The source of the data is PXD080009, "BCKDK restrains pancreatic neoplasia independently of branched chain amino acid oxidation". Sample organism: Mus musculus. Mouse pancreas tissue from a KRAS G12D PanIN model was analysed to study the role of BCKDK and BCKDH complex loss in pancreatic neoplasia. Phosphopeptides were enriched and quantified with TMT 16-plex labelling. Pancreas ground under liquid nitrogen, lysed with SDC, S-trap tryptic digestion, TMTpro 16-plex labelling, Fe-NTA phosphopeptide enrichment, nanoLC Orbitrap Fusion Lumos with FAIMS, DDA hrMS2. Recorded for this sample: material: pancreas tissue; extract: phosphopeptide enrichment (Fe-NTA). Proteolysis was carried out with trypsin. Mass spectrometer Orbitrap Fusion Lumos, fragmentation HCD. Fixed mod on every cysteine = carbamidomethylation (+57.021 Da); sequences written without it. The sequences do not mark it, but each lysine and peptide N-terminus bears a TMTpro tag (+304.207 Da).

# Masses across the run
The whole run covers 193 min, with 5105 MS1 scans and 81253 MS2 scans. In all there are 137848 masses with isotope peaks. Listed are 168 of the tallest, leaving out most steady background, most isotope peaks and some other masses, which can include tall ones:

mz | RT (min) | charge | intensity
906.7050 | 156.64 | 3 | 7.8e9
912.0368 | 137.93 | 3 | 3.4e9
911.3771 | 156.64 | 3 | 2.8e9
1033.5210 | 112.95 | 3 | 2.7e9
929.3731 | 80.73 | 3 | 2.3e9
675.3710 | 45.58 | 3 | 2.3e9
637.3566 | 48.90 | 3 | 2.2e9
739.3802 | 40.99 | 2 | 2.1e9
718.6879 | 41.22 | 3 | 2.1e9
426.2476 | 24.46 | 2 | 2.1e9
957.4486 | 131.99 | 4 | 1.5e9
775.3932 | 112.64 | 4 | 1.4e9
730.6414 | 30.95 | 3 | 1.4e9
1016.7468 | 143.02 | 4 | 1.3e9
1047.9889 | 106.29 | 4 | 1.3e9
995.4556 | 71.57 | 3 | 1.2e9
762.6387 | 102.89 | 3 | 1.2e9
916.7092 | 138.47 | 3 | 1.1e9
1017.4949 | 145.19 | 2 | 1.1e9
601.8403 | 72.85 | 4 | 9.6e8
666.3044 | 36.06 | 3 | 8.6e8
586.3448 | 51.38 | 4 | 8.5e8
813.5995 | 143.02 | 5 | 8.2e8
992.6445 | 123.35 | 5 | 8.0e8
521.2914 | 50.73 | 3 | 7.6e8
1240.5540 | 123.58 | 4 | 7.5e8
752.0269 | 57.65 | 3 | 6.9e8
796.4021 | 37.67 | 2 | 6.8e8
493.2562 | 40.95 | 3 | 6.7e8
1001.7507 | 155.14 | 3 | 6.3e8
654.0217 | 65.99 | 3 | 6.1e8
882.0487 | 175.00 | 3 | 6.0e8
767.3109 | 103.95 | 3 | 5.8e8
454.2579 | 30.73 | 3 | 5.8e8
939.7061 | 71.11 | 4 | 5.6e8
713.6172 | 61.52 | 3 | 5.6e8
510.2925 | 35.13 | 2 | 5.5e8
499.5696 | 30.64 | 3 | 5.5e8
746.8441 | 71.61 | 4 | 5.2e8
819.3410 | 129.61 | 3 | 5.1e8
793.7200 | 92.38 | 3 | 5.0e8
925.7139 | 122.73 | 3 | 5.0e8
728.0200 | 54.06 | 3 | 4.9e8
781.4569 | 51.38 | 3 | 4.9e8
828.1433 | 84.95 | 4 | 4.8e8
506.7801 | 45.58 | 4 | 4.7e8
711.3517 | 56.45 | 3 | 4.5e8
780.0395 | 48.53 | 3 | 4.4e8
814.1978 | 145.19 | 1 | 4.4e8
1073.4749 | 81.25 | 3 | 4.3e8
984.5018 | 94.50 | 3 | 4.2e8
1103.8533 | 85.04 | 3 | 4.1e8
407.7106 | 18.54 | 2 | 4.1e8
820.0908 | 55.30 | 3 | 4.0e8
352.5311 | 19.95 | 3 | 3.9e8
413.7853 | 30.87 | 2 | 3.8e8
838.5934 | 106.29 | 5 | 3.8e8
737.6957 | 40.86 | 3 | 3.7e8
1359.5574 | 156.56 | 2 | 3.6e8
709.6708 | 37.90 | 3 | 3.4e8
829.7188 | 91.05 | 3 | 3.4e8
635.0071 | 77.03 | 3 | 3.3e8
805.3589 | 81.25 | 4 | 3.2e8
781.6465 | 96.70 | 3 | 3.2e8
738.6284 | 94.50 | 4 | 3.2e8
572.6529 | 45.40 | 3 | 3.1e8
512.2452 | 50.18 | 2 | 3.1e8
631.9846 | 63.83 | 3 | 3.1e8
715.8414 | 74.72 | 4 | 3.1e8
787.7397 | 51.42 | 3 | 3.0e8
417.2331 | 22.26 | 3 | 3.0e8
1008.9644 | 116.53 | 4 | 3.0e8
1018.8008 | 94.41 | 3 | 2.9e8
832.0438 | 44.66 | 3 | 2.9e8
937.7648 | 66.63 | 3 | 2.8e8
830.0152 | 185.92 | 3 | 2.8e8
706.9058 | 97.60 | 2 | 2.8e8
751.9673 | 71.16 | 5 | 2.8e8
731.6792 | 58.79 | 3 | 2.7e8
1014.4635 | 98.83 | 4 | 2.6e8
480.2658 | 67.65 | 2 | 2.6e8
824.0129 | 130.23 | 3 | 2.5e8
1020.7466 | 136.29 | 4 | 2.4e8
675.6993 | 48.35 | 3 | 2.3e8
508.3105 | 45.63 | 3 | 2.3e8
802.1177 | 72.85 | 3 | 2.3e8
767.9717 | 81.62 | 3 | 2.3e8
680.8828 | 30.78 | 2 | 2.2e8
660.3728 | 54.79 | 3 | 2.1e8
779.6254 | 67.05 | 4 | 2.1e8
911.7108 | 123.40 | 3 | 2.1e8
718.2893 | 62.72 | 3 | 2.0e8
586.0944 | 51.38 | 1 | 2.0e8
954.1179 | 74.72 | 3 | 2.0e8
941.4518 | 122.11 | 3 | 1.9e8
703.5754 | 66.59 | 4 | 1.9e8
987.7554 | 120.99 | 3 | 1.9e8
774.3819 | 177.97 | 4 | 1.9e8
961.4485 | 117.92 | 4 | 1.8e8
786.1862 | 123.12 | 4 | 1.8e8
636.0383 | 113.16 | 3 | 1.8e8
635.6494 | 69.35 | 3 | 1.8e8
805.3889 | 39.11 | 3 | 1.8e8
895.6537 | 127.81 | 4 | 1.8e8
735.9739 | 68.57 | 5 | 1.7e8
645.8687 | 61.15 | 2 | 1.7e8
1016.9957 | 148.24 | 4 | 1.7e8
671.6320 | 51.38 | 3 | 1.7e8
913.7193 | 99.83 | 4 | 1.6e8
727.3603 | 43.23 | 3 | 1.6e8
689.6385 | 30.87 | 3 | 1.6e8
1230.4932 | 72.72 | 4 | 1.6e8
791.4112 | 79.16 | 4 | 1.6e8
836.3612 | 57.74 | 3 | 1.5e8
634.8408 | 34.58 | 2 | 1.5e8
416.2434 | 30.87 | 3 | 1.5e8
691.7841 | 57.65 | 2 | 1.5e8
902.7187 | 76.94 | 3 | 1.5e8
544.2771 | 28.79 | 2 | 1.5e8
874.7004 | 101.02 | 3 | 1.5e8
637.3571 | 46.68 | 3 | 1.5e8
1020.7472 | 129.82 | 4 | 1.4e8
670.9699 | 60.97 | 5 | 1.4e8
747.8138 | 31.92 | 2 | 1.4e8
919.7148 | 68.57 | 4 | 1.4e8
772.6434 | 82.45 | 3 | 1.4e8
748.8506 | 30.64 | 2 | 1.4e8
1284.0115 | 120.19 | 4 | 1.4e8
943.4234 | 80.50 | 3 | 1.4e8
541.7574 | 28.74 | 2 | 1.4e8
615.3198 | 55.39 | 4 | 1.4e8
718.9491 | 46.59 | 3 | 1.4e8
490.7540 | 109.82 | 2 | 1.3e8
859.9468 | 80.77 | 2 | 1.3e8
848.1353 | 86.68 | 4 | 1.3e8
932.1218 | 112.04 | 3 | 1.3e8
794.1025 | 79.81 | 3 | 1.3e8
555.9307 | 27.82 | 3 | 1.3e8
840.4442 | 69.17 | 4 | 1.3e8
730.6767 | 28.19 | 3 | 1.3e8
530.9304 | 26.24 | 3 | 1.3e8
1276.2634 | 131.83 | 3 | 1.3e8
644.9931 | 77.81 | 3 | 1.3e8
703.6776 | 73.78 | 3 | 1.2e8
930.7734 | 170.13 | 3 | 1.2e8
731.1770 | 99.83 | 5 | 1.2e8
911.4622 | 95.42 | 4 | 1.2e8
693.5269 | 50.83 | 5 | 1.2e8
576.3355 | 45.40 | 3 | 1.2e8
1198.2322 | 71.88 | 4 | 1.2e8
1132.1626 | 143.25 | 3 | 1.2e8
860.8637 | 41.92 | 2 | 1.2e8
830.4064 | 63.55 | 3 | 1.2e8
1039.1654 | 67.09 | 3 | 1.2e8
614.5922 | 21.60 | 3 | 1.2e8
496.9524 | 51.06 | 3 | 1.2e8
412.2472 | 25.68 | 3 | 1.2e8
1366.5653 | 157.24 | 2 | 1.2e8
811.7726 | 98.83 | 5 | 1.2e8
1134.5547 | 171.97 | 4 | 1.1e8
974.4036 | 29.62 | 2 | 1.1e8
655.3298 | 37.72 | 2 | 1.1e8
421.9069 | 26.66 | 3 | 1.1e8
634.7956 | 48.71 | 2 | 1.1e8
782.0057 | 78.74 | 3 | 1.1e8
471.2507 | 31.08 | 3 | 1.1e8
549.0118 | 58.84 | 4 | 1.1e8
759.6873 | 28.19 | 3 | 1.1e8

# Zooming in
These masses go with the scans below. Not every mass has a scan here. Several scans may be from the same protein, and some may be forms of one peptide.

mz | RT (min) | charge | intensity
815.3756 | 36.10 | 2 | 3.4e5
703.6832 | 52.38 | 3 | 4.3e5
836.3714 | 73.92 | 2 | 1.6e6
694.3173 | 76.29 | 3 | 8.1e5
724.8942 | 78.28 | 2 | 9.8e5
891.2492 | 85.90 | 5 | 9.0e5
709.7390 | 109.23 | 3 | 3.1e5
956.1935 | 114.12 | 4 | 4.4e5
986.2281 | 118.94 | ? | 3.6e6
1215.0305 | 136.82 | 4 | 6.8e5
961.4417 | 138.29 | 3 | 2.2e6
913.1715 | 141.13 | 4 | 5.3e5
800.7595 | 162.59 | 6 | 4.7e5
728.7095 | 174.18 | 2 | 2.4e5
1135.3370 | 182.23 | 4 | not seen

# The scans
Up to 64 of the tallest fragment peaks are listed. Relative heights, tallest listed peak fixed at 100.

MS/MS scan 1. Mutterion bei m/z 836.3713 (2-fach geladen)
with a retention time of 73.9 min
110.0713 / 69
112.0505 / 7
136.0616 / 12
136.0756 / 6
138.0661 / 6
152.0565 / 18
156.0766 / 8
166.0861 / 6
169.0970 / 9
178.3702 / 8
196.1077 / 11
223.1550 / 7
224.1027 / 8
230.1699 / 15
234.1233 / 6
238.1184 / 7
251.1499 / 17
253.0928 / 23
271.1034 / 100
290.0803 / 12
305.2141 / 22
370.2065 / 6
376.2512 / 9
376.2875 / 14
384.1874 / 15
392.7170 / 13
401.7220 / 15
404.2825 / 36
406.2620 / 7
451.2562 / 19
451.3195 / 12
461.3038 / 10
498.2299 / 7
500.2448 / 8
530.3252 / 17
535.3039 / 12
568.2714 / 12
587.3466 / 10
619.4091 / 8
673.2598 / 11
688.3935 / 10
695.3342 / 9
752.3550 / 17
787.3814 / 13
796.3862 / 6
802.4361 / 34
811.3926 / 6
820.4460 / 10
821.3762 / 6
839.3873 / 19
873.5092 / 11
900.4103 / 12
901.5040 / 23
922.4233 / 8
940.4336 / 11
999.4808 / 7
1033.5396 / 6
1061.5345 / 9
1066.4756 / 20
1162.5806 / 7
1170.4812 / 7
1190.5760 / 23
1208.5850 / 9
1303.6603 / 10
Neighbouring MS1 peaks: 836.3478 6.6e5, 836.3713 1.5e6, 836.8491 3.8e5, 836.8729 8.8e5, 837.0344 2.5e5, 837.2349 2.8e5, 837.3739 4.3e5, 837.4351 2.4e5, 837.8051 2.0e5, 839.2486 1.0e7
Peak labels:
y2 +HD 271.1034
y3 +L 384.1874
y5 +CE 673.2598
b1 +V 404.2825
b2 +G 461.3038
b6 900.4103
b7 +V 999.4808
y2-H2O 253.0928
y11-H3PO4 1170.4812
b3-H3PO4 530.3252
b4-H3PO4 587.3466
b5-H3PO4 688.3935
b6-H3PO4 802.4361
b7-H3PO4 901.5040
b8-H3PO4 1061.5345
b9-H3PO4 1190.5760
b10-H3PO4 1303.6603
a1 376.2875
p-H3PO4(2+) 787.3814
int. LH-CO 223.1550
int. LH 251.1499
int. CE 290.0803
imm. H 110.0713
tag ion 305.2141
Interpretation: VGS(ph)GTNVCELHD
Estimated confidence: confident
From: Intraflagellar transport-associated protein (Iftap, Q9CQI4)

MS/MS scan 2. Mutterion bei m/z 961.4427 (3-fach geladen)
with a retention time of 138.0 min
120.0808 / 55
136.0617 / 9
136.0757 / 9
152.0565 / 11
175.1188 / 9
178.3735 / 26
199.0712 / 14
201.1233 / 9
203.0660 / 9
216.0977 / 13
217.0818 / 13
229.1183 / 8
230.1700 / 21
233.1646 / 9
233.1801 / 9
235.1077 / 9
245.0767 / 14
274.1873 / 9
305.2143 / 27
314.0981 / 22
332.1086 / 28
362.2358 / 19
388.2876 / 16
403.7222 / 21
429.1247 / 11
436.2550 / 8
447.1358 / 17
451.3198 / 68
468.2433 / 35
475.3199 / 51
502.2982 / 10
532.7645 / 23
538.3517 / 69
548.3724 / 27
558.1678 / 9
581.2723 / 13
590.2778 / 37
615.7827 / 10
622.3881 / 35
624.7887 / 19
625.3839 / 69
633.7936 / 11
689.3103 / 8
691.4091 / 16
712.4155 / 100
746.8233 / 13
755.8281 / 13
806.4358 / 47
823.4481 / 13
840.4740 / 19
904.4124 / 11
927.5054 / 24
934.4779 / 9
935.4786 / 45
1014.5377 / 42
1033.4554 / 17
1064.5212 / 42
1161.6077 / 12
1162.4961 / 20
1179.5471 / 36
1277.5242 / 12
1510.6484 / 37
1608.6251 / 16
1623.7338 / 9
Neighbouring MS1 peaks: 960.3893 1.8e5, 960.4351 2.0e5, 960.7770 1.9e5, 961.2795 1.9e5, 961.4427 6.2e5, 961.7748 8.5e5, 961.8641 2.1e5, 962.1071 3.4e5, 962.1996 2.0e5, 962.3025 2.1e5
Peak labels: none
Interpretation: no reliable match

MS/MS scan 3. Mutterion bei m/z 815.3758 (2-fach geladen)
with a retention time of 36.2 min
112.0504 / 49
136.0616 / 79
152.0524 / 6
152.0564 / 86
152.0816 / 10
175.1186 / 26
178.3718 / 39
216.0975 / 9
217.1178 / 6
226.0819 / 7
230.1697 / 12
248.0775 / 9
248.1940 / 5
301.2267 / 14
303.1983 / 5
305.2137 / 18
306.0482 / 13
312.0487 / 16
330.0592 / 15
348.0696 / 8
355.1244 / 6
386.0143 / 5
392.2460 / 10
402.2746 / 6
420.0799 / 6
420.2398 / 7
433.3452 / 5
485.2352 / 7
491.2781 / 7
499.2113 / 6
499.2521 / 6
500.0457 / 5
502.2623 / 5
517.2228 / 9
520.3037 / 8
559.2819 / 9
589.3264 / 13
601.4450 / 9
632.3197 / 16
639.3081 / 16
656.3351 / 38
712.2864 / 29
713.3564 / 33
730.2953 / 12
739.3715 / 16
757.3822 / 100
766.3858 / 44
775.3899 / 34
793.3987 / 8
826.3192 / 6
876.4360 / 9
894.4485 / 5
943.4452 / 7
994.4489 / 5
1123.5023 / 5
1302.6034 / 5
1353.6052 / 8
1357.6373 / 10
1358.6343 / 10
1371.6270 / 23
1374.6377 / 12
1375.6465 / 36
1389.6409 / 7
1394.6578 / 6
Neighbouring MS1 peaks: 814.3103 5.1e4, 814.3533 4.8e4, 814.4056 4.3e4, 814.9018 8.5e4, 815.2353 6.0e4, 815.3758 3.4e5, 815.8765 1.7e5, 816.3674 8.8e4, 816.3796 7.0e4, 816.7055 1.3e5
Peak labels:
y1 +R 175.1186
y4 +PTE 502.2623
y5 +G 559.2819
y6 +P 656.3351
y7 +T 757.3822
y9 +AD 943.4452
b1 +S 392.2460
b2 +Q 520.3037
y4-NH3 485.2352
y6-NH3 639.3081
y7-H2O 739.3715
b3-H3PO4 589.3264
b5-H3PO4 775.3899
b6-H3PO4 876.4360
p-H3PO4(2+) 766.3858
tag ion 305.2137
Interpretation: SQS(ph)ADTPGPTER
Estimated confidence: confident
From: Homer protein homolog 3 (Homer3, Q99JP6)

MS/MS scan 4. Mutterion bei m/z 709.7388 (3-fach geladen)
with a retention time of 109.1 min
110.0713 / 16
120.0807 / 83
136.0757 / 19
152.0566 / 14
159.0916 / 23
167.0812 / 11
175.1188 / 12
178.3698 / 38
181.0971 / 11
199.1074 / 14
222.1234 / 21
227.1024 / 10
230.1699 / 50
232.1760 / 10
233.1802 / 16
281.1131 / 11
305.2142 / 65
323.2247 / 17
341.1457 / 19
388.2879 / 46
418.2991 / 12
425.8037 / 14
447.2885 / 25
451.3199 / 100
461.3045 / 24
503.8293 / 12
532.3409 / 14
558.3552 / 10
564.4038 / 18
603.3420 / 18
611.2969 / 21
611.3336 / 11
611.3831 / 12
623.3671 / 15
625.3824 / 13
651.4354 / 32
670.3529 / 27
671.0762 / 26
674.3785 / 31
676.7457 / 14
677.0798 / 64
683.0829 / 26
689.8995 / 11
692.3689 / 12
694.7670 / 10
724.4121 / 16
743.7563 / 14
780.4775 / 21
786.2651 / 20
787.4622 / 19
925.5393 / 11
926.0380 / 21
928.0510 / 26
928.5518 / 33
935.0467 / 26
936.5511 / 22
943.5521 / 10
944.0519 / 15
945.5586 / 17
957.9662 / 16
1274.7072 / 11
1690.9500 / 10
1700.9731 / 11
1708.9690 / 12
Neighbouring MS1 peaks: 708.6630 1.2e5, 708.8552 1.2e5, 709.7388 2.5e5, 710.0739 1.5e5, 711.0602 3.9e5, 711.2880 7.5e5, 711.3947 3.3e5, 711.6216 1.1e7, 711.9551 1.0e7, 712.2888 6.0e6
Peak labels:
y1 +K 451.3199
y2 +L 564.4038
y3 +S 651.4354
y4 +E 780.4775
y8-H3PO4(2+) 603.3420
b3-H3PO4(2+) 447.2885
b4-H3PO4(2+) 503.8293
b5-H3PO4(2+) 532.3409
b6-H3PO4(2+) 625.3824
b7-H3PO4(2+) 689.8995
p-H3PO4(3+) 677.0798
imm. W 159.0916
tag ion 305.2142
Interpretation: KSS(ph)LGWESLK
Estimated confidence: leaning
Lower-ranked matches: KS(ph)SLGWESLK - doubtful
From: Bifunctional polynucleotide phosphatase/kinase (Pnkp, Q9JLV6)

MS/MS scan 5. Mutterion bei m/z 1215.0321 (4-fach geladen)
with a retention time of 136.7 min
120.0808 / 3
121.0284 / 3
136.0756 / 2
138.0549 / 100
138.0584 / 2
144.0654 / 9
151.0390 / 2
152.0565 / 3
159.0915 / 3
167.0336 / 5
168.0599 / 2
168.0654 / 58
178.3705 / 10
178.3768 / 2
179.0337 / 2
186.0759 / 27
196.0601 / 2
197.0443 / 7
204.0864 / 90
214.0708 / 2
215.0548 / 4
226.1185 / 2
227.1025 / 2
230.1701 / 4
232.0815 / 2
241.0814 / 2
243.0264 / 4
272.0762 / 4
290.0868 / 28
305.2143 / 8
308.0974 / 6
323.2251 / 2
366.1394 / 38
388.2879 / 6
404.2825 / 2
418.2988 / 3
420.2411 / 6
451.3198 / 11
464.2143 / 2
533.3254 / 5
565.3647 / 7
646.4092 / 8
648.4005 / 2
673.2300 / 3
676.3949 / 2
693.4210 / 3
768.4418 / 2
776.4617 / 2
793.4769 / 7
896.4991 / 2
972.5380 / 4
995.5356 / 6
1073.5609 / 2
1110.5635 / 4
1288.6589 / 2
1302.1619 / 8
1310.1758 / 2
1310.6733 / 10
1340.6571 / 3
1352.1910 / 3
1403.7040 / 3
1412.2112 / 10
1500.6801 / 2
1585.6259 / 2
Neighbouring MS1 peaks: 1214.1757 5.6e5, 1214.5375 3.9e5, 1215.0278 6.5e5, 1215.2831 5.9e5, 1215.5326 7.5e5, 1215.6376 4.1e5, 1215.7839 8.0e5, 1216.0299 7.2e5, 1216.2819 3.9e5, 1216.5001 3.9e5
Peak labels:
y1 +K 451.3198
y2 +N 565.3647
y3 +Q 693.4210
b1 +D 420.2411
b2 +L 533.3254
b3 +L 646.4092
b4 +F 793.4769
b6 +SD 995.5356
b7 +D 1110.5635
b9 +TE 1340.6571
b10 +C 1500.6801
y3-NH3 676.3949
HexNAc fragment oxonium 138.0549
HexNAc fragment oxonium 144.0654
HexNAc-2H2O oxonium 168.0654
HexNAc-H2O oxonium 186.0759
HexNAc oxonium 204.0864
NeuGc-H2O oxonium 290.0868
NeuGc oxonium 308.0974
HexHexNAc oxonium 366.1394
Y0(2+) 1310.6733
Y1(2+) 1412.2112
imm. F 120.0808
tag ion 305.2143
Interpretation: DLLFSDDTECLSNLQN(HexNAc4Hex5NeuGc2)K
Estimated confidence: fairly confident
From: Inhibitor of carbonic anhydrase (Inhca, Q9DBD0)

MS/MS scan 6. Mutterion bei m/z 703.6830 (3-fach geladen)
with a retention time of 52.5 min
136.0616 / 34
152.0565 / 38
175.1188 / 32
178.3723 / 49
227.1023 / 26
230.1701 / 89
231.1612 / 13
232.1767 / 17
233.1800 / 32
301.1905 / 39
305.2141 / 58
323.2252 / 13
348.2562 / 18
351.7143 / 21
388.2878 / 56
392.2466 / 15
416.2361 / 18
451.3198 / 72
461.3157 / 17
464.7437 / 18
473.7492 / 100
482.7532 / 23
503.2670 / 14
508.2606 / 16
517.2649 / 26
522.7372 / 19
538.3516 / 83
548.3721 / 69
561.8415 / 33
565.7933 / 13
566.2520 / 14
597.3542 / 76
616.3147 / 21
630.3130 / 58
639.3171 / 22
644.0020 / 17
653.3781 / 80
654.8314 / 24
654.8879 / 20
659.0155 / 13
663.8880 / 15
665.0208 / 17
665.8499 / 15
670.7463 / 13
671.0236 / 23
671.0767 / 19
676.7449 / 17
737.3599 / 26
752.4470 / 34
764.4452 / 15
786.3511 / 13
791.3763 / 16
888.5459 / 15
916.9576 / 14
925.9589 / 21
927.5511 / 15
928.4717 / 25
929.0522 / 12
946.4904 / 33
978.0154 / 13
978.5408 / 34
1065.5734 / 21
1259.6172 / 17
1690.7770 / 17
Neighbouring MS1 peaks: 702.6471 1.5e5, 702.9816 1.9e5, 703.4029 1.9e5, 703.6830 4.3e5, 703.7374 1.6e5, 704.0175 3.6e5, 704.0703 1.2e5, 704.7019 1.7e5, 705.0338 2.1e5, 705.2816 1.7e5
Peak labels:
y1 +K 451.3198
y2 +S 538.3516
y3 +D 653.3781
y4 +V 752.4470
y6 +PE 978.5408
y7 +S 1065.5734
b1 +R 461.3157
b1(2+) 231.1612
b6(2+) 522.7372
b7(2+) +S 566.2520
b11(2+) 786.3511
b3-H3PO4(2+) 301.1905
b4-H3PO4(2+) 351.7143
b5-H3PO4(2+) 416.2361
b6-H3PO4 946.4904
b6-H3PO4(2+) 473.7492
b7-H3PO4(2+) 517.2649
b8-H3PO4(2+) 565.7933
b9-H3PO4 1259.6172
b9-H3PO4(2+) 630.3130
b11-H3PO4(2+) 737.3599
p-H3PO4(3+) 671.0236
int. PE 227.1023
tag ion 305.2141
Interpretation: RAS(ph)TEDSPEVDSK
Estimated confidence: fairly confident
From: Transient receptor potential cation channel subfamily M member 7 (Trpm7, Q923J1)

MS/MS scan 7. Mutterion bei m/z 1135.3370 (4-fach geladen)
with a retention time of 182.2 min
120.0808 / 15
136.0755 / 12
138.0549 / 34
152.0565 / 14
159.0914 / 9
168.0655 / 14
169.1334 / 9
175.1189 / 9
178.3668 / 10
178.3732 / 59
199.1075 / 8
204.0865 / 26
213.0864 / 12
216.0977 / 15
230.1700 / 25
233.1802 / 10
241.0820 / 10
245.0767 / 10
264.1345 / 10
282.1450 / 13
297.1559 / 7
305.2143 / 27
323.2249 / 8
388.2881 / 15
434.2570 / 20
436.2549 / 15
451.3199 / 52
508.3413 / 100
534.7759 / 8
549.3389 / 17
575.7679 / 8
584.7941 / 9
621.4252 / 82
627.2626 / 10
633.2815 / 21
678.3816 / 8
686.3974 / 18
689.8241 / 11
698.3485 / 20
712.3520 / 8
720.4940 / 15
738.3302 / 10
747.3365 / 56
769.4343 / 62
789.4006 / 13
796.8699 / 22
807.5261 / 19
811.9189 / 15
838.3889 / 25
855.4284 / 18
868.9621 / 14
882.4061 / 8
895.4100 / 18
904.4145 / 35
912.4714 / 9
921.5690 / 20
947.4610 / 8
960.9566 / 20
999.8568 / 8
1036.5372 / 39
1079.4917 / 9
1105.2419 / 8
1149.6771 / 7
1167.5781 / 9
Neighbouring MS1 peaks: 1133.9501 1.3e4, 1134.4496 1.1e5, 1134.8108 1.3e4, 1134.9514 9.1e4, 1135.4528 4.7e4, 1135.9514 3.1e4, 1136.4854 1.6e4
Peak labels:
y1 +K 451.3199
y2 +G 508.3413
y3 +L 621.4252
y4 +V 720.4940
y5 +S 807.5261
y6 +N 921.5690
y8 +DL 1149.6771
b1 +M 436.2549
b2 +I 549.3389
b3 +H 686.3974
b6 +T(ph)PD 1079.4917
b7(2+) +A 575.7679
b8(2+) +D 633.2815
b9(2+) +L 689.8241
b10(2+) +D 747.3365
b11(2+) +V 796.8699
b13(2+) +TN 904.4145
b14(2+) +I 960.9566
b4-H3PO4 769.4343
b8-H3PO4 1167.5781
b10-H3PO4(2+) 698.3485
b10-H2O(2+) 738.3302
b12-H2O(2+) 838.3889
b13-H3PO4(2+) 855.4284
b13-H2O(2+) 895.4100
int. PT 199.1075
int. PD 213.0864
int. TN 216.0977
int. DE 245.0767
int. PDADLD 627.2626
tag ion 305.2143
Interpretation: MIHT(ph)PDADLDVTNILQADEPTTLATNTLDLNSVLGK
Estimated confidence: confident
From: Aminoacyl tRNA synthase complex-interacting multifunctional protein 2 (Aimp2, Q8R010)

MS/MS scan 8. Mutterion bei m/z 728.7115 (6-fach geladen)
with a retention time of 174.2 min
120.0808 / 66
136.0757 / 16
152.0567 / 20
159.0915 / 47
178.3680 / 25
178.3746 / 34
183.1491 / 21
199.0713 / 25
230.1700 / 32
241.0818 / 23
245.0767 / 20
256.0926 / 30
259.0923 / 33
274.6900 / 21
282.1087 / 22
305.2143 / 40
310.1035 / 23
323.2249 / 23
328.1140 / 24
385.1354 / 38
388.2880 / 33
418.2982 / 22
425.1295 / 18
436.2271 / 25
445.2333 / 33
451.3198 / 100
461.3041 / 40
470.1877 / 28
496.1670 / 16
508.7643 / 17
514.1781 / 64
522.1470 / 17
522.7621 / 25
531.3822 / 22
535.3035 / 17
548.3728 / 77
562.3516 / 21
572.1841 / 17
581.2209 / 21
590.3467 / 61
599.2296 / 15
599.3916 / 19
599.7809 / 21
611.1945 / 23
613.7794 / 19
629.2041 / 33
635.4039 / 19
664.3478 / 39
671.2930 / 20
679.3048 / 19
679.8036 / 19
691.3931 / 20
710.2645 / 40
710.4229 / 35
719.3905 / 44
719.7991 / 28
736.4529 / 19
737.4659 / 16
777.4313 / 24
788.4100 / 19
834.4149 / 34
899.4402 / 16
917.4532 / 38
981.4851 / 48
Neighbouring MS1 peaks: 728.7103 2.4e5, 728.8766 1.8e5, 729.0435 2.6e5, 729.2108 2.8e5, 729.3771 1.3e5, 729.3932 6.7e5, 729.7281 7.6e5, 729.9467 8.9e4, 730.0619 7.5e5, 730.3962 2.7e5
Peak labels:
y1 +K 451.3198
y2 +P 548.3728
y2(2+) 274.6900
y3 +S 635.4039
y4 +T 736.4529
b4 719.3905
b5 +D 834.4149
b6 +F 981.4851
a4 691.3931
imm. F 120.0808
imm. W 159.0915
tag ion 305.2143
Interpretation: GEDLDFWLSTTPPPAAAPIPAPSTEELAAS(ph)TITSPK
Estimated confidence: doubtful
Lower-ranked matches: GEDLDFWLSTT(ph)PPPAAAPIPAPSTEELAASTITSPK - doubtful; GEDLDFWLSTTPPPAAAPIPAPSTEELAAST(ph)ITSPK - doubtful; GEDLDFWLS(ph)TTPPPAAAPIPAPSTEELAASTITSPK - doubtful
From: AP-3 complex subunit delta-1 (Ap3d1, O54774), if the peptide is right

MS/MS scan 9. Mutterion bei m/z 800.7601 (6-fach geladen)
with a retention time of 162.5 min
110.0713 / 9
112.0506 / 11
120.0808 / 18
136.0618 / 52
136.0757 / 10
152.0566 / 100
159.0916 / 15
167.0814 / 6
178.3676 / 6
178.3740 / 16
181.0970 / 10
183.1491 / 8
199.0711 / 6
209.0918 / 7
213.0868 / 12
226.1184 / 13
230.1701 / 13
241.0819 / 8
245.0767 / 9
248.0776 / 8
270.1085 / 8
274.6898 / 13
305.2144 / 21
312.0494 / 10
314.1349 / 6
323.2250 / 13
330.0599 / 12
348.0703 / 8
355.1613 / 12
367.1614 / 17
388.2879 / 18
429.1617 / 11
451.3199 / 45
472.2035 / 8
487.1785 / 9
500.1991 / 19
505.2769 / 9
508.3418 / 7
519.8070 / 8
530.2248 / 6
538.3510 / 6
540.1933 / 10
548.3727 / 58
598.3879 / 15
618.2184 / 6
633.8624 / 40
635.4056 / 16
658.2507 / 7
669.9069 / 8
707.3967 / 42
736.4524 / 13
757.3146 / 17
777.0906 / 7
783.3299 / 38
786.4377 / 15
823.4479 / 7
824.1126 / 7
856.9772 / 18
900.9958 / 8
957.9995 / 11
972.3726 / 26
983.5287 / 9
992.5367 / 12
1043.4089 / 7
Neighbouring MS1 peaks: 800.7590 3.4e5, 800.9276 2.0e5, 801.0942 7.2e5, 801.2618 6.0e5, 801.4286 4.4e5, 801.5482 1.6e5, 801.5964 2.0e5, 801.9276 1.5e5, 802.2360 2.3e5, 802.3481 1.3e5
Peak labels:
y1 +K 451.3199
y2 +P 548.3727
y2(2+) 274.6898
y3 +S 635.4056
y4 +T 736.4524
b4(2+) 519.8070
b6(2+) +LD 633.8624
b7(2+) +F 707.3967
b9(2+) +WL 856.9772
b12-H3PO4(2+) 992.5367
int. PPPAAA 505.2769
imm. F 120.0808
imm. W 159.0916
tag ion 305.2144
Interpretation: KGEDLDFWLSTT(ph)PPPAAAPIPAPSTEELAASTITSPK
Estimated confidence: tentative
Lower-ranked matches: KGEDLDFWLS(ph)TTPPPAAAPIPAPSTEELAASTITSPK - doubtful; KGEDLDFWLSTTPPPAAAPIPAPSTEELAAS(ph)TITSPK - doubtful; KGEDLDFWLST(ph)TPPPAAAPIPAPSTEELAASTITSPK - doubtful
From: AP-3 complex subunit delta-1 (Ap3d1, O54774), if the peptide is right

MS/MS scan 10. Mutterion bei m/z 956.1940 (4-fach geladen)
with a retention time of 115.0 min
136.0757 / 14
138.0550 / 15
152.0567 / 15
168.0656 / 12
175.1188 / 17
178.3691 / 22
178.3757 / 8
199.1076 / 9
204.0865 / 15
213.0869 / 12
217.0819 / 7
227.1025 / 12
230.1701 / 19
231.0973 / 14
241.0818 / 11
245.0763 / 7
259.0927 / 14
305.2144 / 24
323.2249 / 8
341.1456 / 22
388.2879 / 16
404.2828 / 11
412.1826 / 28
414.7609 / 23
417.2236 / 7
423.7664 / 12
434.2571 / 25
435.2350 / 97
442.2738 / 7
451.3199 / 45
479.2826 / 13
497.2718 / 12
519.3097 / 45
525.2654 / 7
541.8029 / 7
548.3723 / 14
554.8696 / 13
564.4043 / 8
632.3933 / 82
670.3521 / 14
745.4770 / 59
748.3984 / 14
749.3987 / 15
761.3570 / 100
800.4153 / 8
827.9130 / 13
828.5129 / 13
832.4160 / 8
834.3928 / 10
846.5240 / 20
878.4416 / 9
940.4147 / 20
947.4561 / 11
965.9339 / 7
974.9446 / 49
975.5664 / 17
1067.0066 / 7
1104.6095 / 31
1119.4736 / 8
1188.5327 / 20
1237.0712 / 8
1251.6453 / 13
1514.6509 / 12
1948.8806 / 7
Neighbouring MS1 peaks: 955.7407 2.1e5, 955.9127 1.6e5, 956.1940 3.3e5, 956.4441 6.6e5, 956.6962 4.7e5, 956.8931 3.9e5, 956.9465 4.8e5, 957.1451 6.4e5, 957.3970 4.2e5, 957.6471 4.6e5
Peak labels:
y1 +R 175.1188
y3 +PY 435.2350
y6 +PND 761.3570
y11(2+) 834.3928
b1 +V 404.2828
b2 +D 519.3097
b3 +I 632.3933
b4 +I 745.4770
b5 +T 846.5240
b6 +E 975.5664
b7 +E 1104.6095
b8 +M(ox) 1251.6453
y3-H2O 417.2236
y14-H3PO4 1948.8806
y14-H3PO4(2+) 974.9446
y16-H3PO4(2+) 1067.0066
y19-H3PO4(2+) 1237.0712
b5-H2O 828.5129
int. PE-CO 199.1076
int. DP 213.0869
int. DE-CO 217.0819
int. PE 227.1025
int. TE 231.0973
int. EE-H2O 241.0818
int. DE 245.0763
int. EE 259.0927
int. PEN 341.1456
int. PENA 412.1826
int. PENAL 525.2654
imm. Y 136.0757
tag ion 305.2144
Interpretation: VDIITEEM(ox)PENALPS(ph)DEDDKDPNDPYR
Estimated confidence: confident
From: AP-3 complex subunit delta-1 (Ap3d1, O54774)

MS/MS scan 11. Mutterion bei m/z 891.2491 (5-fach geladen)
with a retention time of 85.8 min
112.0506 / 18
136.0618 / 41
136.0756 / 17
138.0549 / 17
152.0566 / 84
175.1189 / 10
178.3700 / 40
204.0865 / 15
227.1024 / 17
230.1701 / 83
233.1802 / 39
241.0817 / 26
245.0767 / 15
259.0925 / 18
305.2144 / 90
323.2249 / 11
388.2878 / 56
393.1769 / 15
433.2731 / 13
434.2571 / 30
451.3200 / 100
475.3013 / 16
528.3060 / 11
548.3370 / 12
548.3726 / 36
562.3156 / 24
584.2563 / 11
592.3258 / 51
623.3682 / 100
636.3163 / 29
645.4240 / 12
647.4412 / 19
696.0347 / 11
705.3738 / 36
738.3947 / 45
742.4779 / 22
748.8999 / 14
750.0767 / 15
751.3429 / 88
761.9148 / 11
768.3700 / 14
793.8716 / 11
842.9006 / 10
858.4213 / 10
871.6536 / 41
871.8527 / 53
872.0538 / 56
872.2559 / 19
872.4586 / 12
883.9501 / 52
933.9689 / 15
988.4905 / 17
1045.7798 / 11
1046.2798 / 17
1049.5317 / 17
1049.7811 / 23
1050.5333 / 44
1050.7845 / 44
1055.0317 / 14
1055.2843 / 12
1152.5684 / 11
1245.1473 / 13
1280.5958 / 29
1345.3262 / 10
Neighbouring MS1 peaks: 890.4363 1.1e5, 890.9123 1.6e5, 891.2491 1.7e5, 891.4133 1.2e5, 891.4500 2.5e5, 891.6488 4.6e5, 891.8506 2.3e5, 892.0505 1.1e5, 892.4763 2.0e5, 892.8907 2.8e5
Peak labels:
y1 +K 451.3200
y3 +GD 623.3682
y4 +D 738.3947
y11(3+) 750.0767
b1 +E 434.2571
b3 +SD 636.3163
b4 +D 751.3429
b5(2+) +K 592.3258
b7(2+) +PE 705.3738
b8(2+) +I 761.9148
b10(2+) +ED 883.9501
y2-H2O 548.3370
y14-H3PO4(2+) 1245.1473
p-H3PO4(5+) 871.6536
int. PEIED 584.2563
tag ion 305.2144
p-H3PO4(5+)+i 871.8527
p-H3PO4(5+)+2i 872.0538
p-H3PO4(5+)+3i 872.2559
Interpretation: ESDDKPEIEDVGS(ph)DEEEEEKKDGDK
Estimated confidence: confident
From: Heat shock protein HSP 90-alpha (Hsp90aa1, P07901)

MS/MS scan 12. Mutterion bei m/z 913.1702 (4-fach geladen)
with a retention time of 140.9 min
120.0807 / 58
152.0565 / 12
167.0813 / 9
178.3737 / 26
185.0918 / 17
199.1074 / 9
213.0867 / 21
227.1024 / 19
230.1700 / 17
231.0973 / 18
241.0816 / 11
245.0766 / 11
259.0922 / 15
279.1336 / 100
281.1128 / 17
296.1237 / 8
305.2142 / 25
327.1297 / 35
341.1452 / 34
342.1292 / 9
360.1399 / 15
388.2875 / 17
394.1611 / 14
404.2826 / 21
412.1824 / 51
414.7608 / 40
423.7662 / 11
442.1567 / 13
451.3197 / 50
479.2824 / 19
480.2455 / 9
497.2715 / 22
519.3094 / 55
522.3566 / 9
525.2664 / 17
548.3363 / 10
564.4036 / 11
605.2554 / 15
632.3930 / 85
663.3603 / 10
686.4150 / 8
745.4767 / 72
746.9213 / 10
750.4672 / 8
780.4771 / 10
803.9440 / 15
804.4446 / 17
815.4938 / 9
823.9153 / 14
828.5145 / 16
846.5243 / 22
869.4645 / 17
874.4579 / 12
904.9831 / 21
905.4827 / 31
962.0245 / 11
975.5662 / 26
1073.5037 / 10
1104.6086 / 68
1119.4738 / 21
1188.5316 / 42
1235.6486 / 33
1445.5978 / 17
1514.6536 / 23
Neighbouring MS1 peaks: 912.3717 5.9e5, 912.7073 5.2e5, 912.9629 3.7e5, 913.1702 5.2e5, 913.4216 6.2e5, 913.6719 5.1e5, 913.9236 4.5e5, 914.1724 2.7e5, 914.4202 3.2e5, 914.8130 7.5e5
Relative to scan 10, this peptide measures about 172.10 Da lighter. The peaks in common include scan 10's b1, b2, b3, b4, b5, b6 and b7.
Peak labels:
y2 +PY 279.1336
y3 +D 394.1611
y5 +PN 605.2554
b1 +V 404.2826
b2 +D 519.3094
b3 +I 632.3930
b4 +I 745.4767
b5 +T 846.5243
b6 +E 975.5662
b7 +E 1104.6086
b8 +M 1235.6486
b5-H2O 828.5145
int. DPN 327.1297
int. PEN 341.1452
int. TEE-H2O 342.1292
int. TEE 360.1399
int. PENA 412.1824
int. DPND 442.1567
int. PENAL 525.2664
int. DDK 663.3603
tag ion 305.2142
Interpretation: VDIITEEMPENALPS(ph)DEDDKDPNDPY
Estimated confidence: fairly confident
From: AP-3 complex subunit delta-1 (Ap3d1, O54774)

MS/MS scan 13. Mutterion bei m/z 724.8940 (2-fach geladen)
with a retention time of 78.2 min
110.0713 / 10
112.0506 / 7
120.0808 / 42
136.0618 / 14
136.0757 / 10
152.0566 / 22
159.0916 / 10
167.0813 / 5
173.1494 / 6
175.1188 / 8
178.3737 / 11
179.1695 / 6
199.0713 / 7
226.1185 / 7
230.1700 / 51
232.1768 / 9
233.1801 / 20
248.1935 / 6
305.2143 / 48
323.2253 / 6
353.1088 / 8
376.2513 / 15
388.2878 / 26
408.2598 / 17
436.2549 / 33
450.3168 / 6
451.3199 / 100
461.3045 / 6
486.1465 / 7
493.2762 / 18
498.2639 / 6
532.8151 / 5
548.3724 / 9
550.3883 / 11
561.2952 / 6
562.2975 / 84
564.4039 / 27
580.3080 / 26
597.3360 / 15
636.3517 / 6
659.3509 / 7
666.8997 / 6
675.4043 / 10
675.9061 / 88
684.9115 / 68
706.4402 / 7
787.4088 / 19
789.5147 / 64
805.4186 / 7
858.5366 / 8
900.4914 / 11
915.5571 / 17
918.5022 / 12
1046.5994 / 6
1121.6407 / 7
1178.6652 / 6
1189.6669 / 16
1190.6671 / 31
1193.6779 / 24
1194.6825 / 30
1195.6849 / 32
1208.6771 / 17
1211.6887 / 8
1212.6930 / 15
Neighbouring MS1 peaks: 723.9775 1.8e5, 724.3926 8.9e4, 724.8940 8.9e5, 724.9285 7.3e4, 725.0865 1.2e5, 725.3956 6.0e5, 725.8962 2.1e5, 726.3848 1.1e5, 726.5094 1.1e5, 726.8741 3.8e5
Peak labels:
y1 +K 451.3199
y2 +L 564.4039
y4 +PQ 789.5147
b1 +M 436.2549
b2 +G 493.2762
y5-H3PO4 858.5366
y6-H3PO4 915.5571
y6-H2O(2+) 498.2639
b3-H3PO4 562.2975
b4-H3PO4 659.3509
b5-H3PO4 787.4088
b6-H3PO4 900.4914
a1 408.2598
p-H3PO4(2+) 675.9061
tag ion 305.2143
Interpretation: MGS(ph)PQLK
Estimated confidence: confident
From: Centrosomal protein of 68 kDa (Cep68, Q8C0D9)

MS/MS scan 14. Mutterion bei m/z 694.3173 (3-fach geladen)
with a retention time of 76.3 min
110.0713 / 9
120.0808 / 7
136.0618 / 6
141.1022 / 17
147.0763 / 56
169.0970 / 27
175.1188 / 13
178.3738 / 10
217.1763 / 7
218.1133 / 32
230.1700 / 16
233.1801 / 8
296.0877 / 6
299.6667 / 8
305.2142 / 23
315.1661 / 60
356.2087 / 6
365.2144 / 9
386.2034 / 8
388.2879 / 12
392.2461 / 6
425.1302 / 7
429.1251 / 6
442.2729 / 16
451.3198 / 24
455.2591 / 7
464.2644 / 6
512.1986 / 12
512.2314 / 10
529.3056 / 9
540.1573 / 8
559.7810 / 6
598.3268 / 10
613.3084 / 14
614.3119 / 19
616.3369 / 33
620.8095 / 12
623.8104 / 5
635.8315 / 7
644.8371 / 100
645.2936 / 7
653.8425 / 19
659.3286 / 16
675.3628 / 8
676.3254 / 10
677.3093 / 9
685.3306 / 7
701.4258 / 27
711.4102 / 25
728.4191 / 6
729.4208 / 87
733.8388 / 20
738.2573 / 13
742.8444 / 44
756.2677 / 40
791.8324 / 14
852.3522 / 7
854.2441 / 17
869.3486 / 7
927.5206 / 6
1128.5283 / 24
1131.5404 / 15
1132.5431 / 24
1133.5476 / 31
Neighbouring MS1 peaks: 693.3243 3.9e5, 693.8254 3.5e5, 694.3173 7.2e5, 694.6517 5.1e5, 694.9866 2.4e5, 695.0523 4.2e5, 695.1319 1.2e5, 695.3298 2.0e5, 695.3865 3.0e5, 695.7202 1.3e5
Peak labels:
y1 +Q 147.0763
y2 +A 218.1133
y3 +P 315.1661
y4 +A 386.2034
y6 +DI 614.3119
b1 +H 442.2729
b2 +S 529.3056
b3 +S 616.3369
b4 +L 729.4208
b4(2+) 365.2144
b6 +PT 927.5206
b6(2+) 464.2644
b11(2+) 791.8324
b3-H2O 598.3268
b3-H2O(2+) 299.6667
b4-H2O 711.4102
b4-H2O(2+) 356.2087
b6-H2O(2+) 455.2591
b9-H3PO4(2+) 620.8095
b10-H3PO4(2+) 685.3306
b11-H3PO4(2+) 742.8444
a4 701.4258
int. AP-CO 141.1022
int. AP 169.0970
imm. H 110.0713
tag ion 305.2142
Interpretation: HSSLPTES(ph)DEDIAPAQ
Estimated confidence: fairly confident
From: AP-3 complex subunit delta-1 (Ap3d1, O54774)

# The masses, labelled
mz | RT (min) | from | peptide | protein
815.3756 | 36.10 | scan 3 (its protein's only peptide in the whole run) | SQS(ph)ADTPGPTER | Homer3 (rests on one peptide)
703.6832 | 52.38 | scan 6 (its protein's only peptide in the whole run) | RAS(ph)TEDSPEVDSK | Trpm7 (rests on one peptide)
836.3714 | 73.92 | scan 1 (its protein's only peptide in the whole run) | VGS(ph)GTNVCELHD | Iftap (rests on one peptide)
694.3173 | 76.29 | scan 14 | HSSLPTES(ph)DEDIAPAQ | Ap3d1
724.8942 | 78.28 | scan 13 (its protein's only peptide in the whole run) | MGS(ph)PQLK | Cep68 (rests on one peptide)
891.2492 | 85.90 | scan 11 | ESDDKPEIEDVGS(ph)DEEEEEKKDGDK | Hsp90aa1
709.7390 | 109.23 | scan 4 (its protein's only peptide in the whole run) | KSS(ph)LGWESLK (site uncertain) | Pnkp (rests on one peptide)
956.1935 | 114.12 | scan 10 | VDIITEEM(ox)PENALPS(ph)DEDDKDPNDPYR | Ap3d1
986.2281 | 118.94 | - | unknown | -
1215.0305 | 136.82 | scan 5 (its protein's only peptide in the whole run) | DLLFSDDTECLSNLQN(HexNAc4Hex5NeuGc2)K | Inhca (rests on one peptide)
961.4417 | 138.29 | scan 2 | unknown | -
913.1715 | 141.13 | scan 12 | VDIITEEMPENALPS(ph)DEDDKDPNDPY | Ap3d1
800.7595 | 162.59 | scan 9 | KGEDLDFWLSTT(ph)PPPAAAPIPAPSTEELAASTITSPK (only a guess) | Ap3d1, if the peptide is right
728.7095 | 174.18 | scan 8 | GEDLDFWLSTTPPPAAAPIPAPSTEELAAS(ph)TITSPK (only a guess) | Ap3d1, if the peptide is right
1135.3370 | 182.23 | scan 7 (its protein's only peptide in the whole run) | MIHT(ph)PDADLDVTNILQADEPTTLATNTLDLNSVLGK | Aimp2 (rests on one peptide)

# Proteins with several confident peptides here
- Scans 10, 12 and 14: 3 peptides of AP-3 complex subunit delta-1 (Ap3d1, O54774). These scans cover residues 753-768 and 770-796 of its 1199 residues. Scans 8 and 9 may belong here too.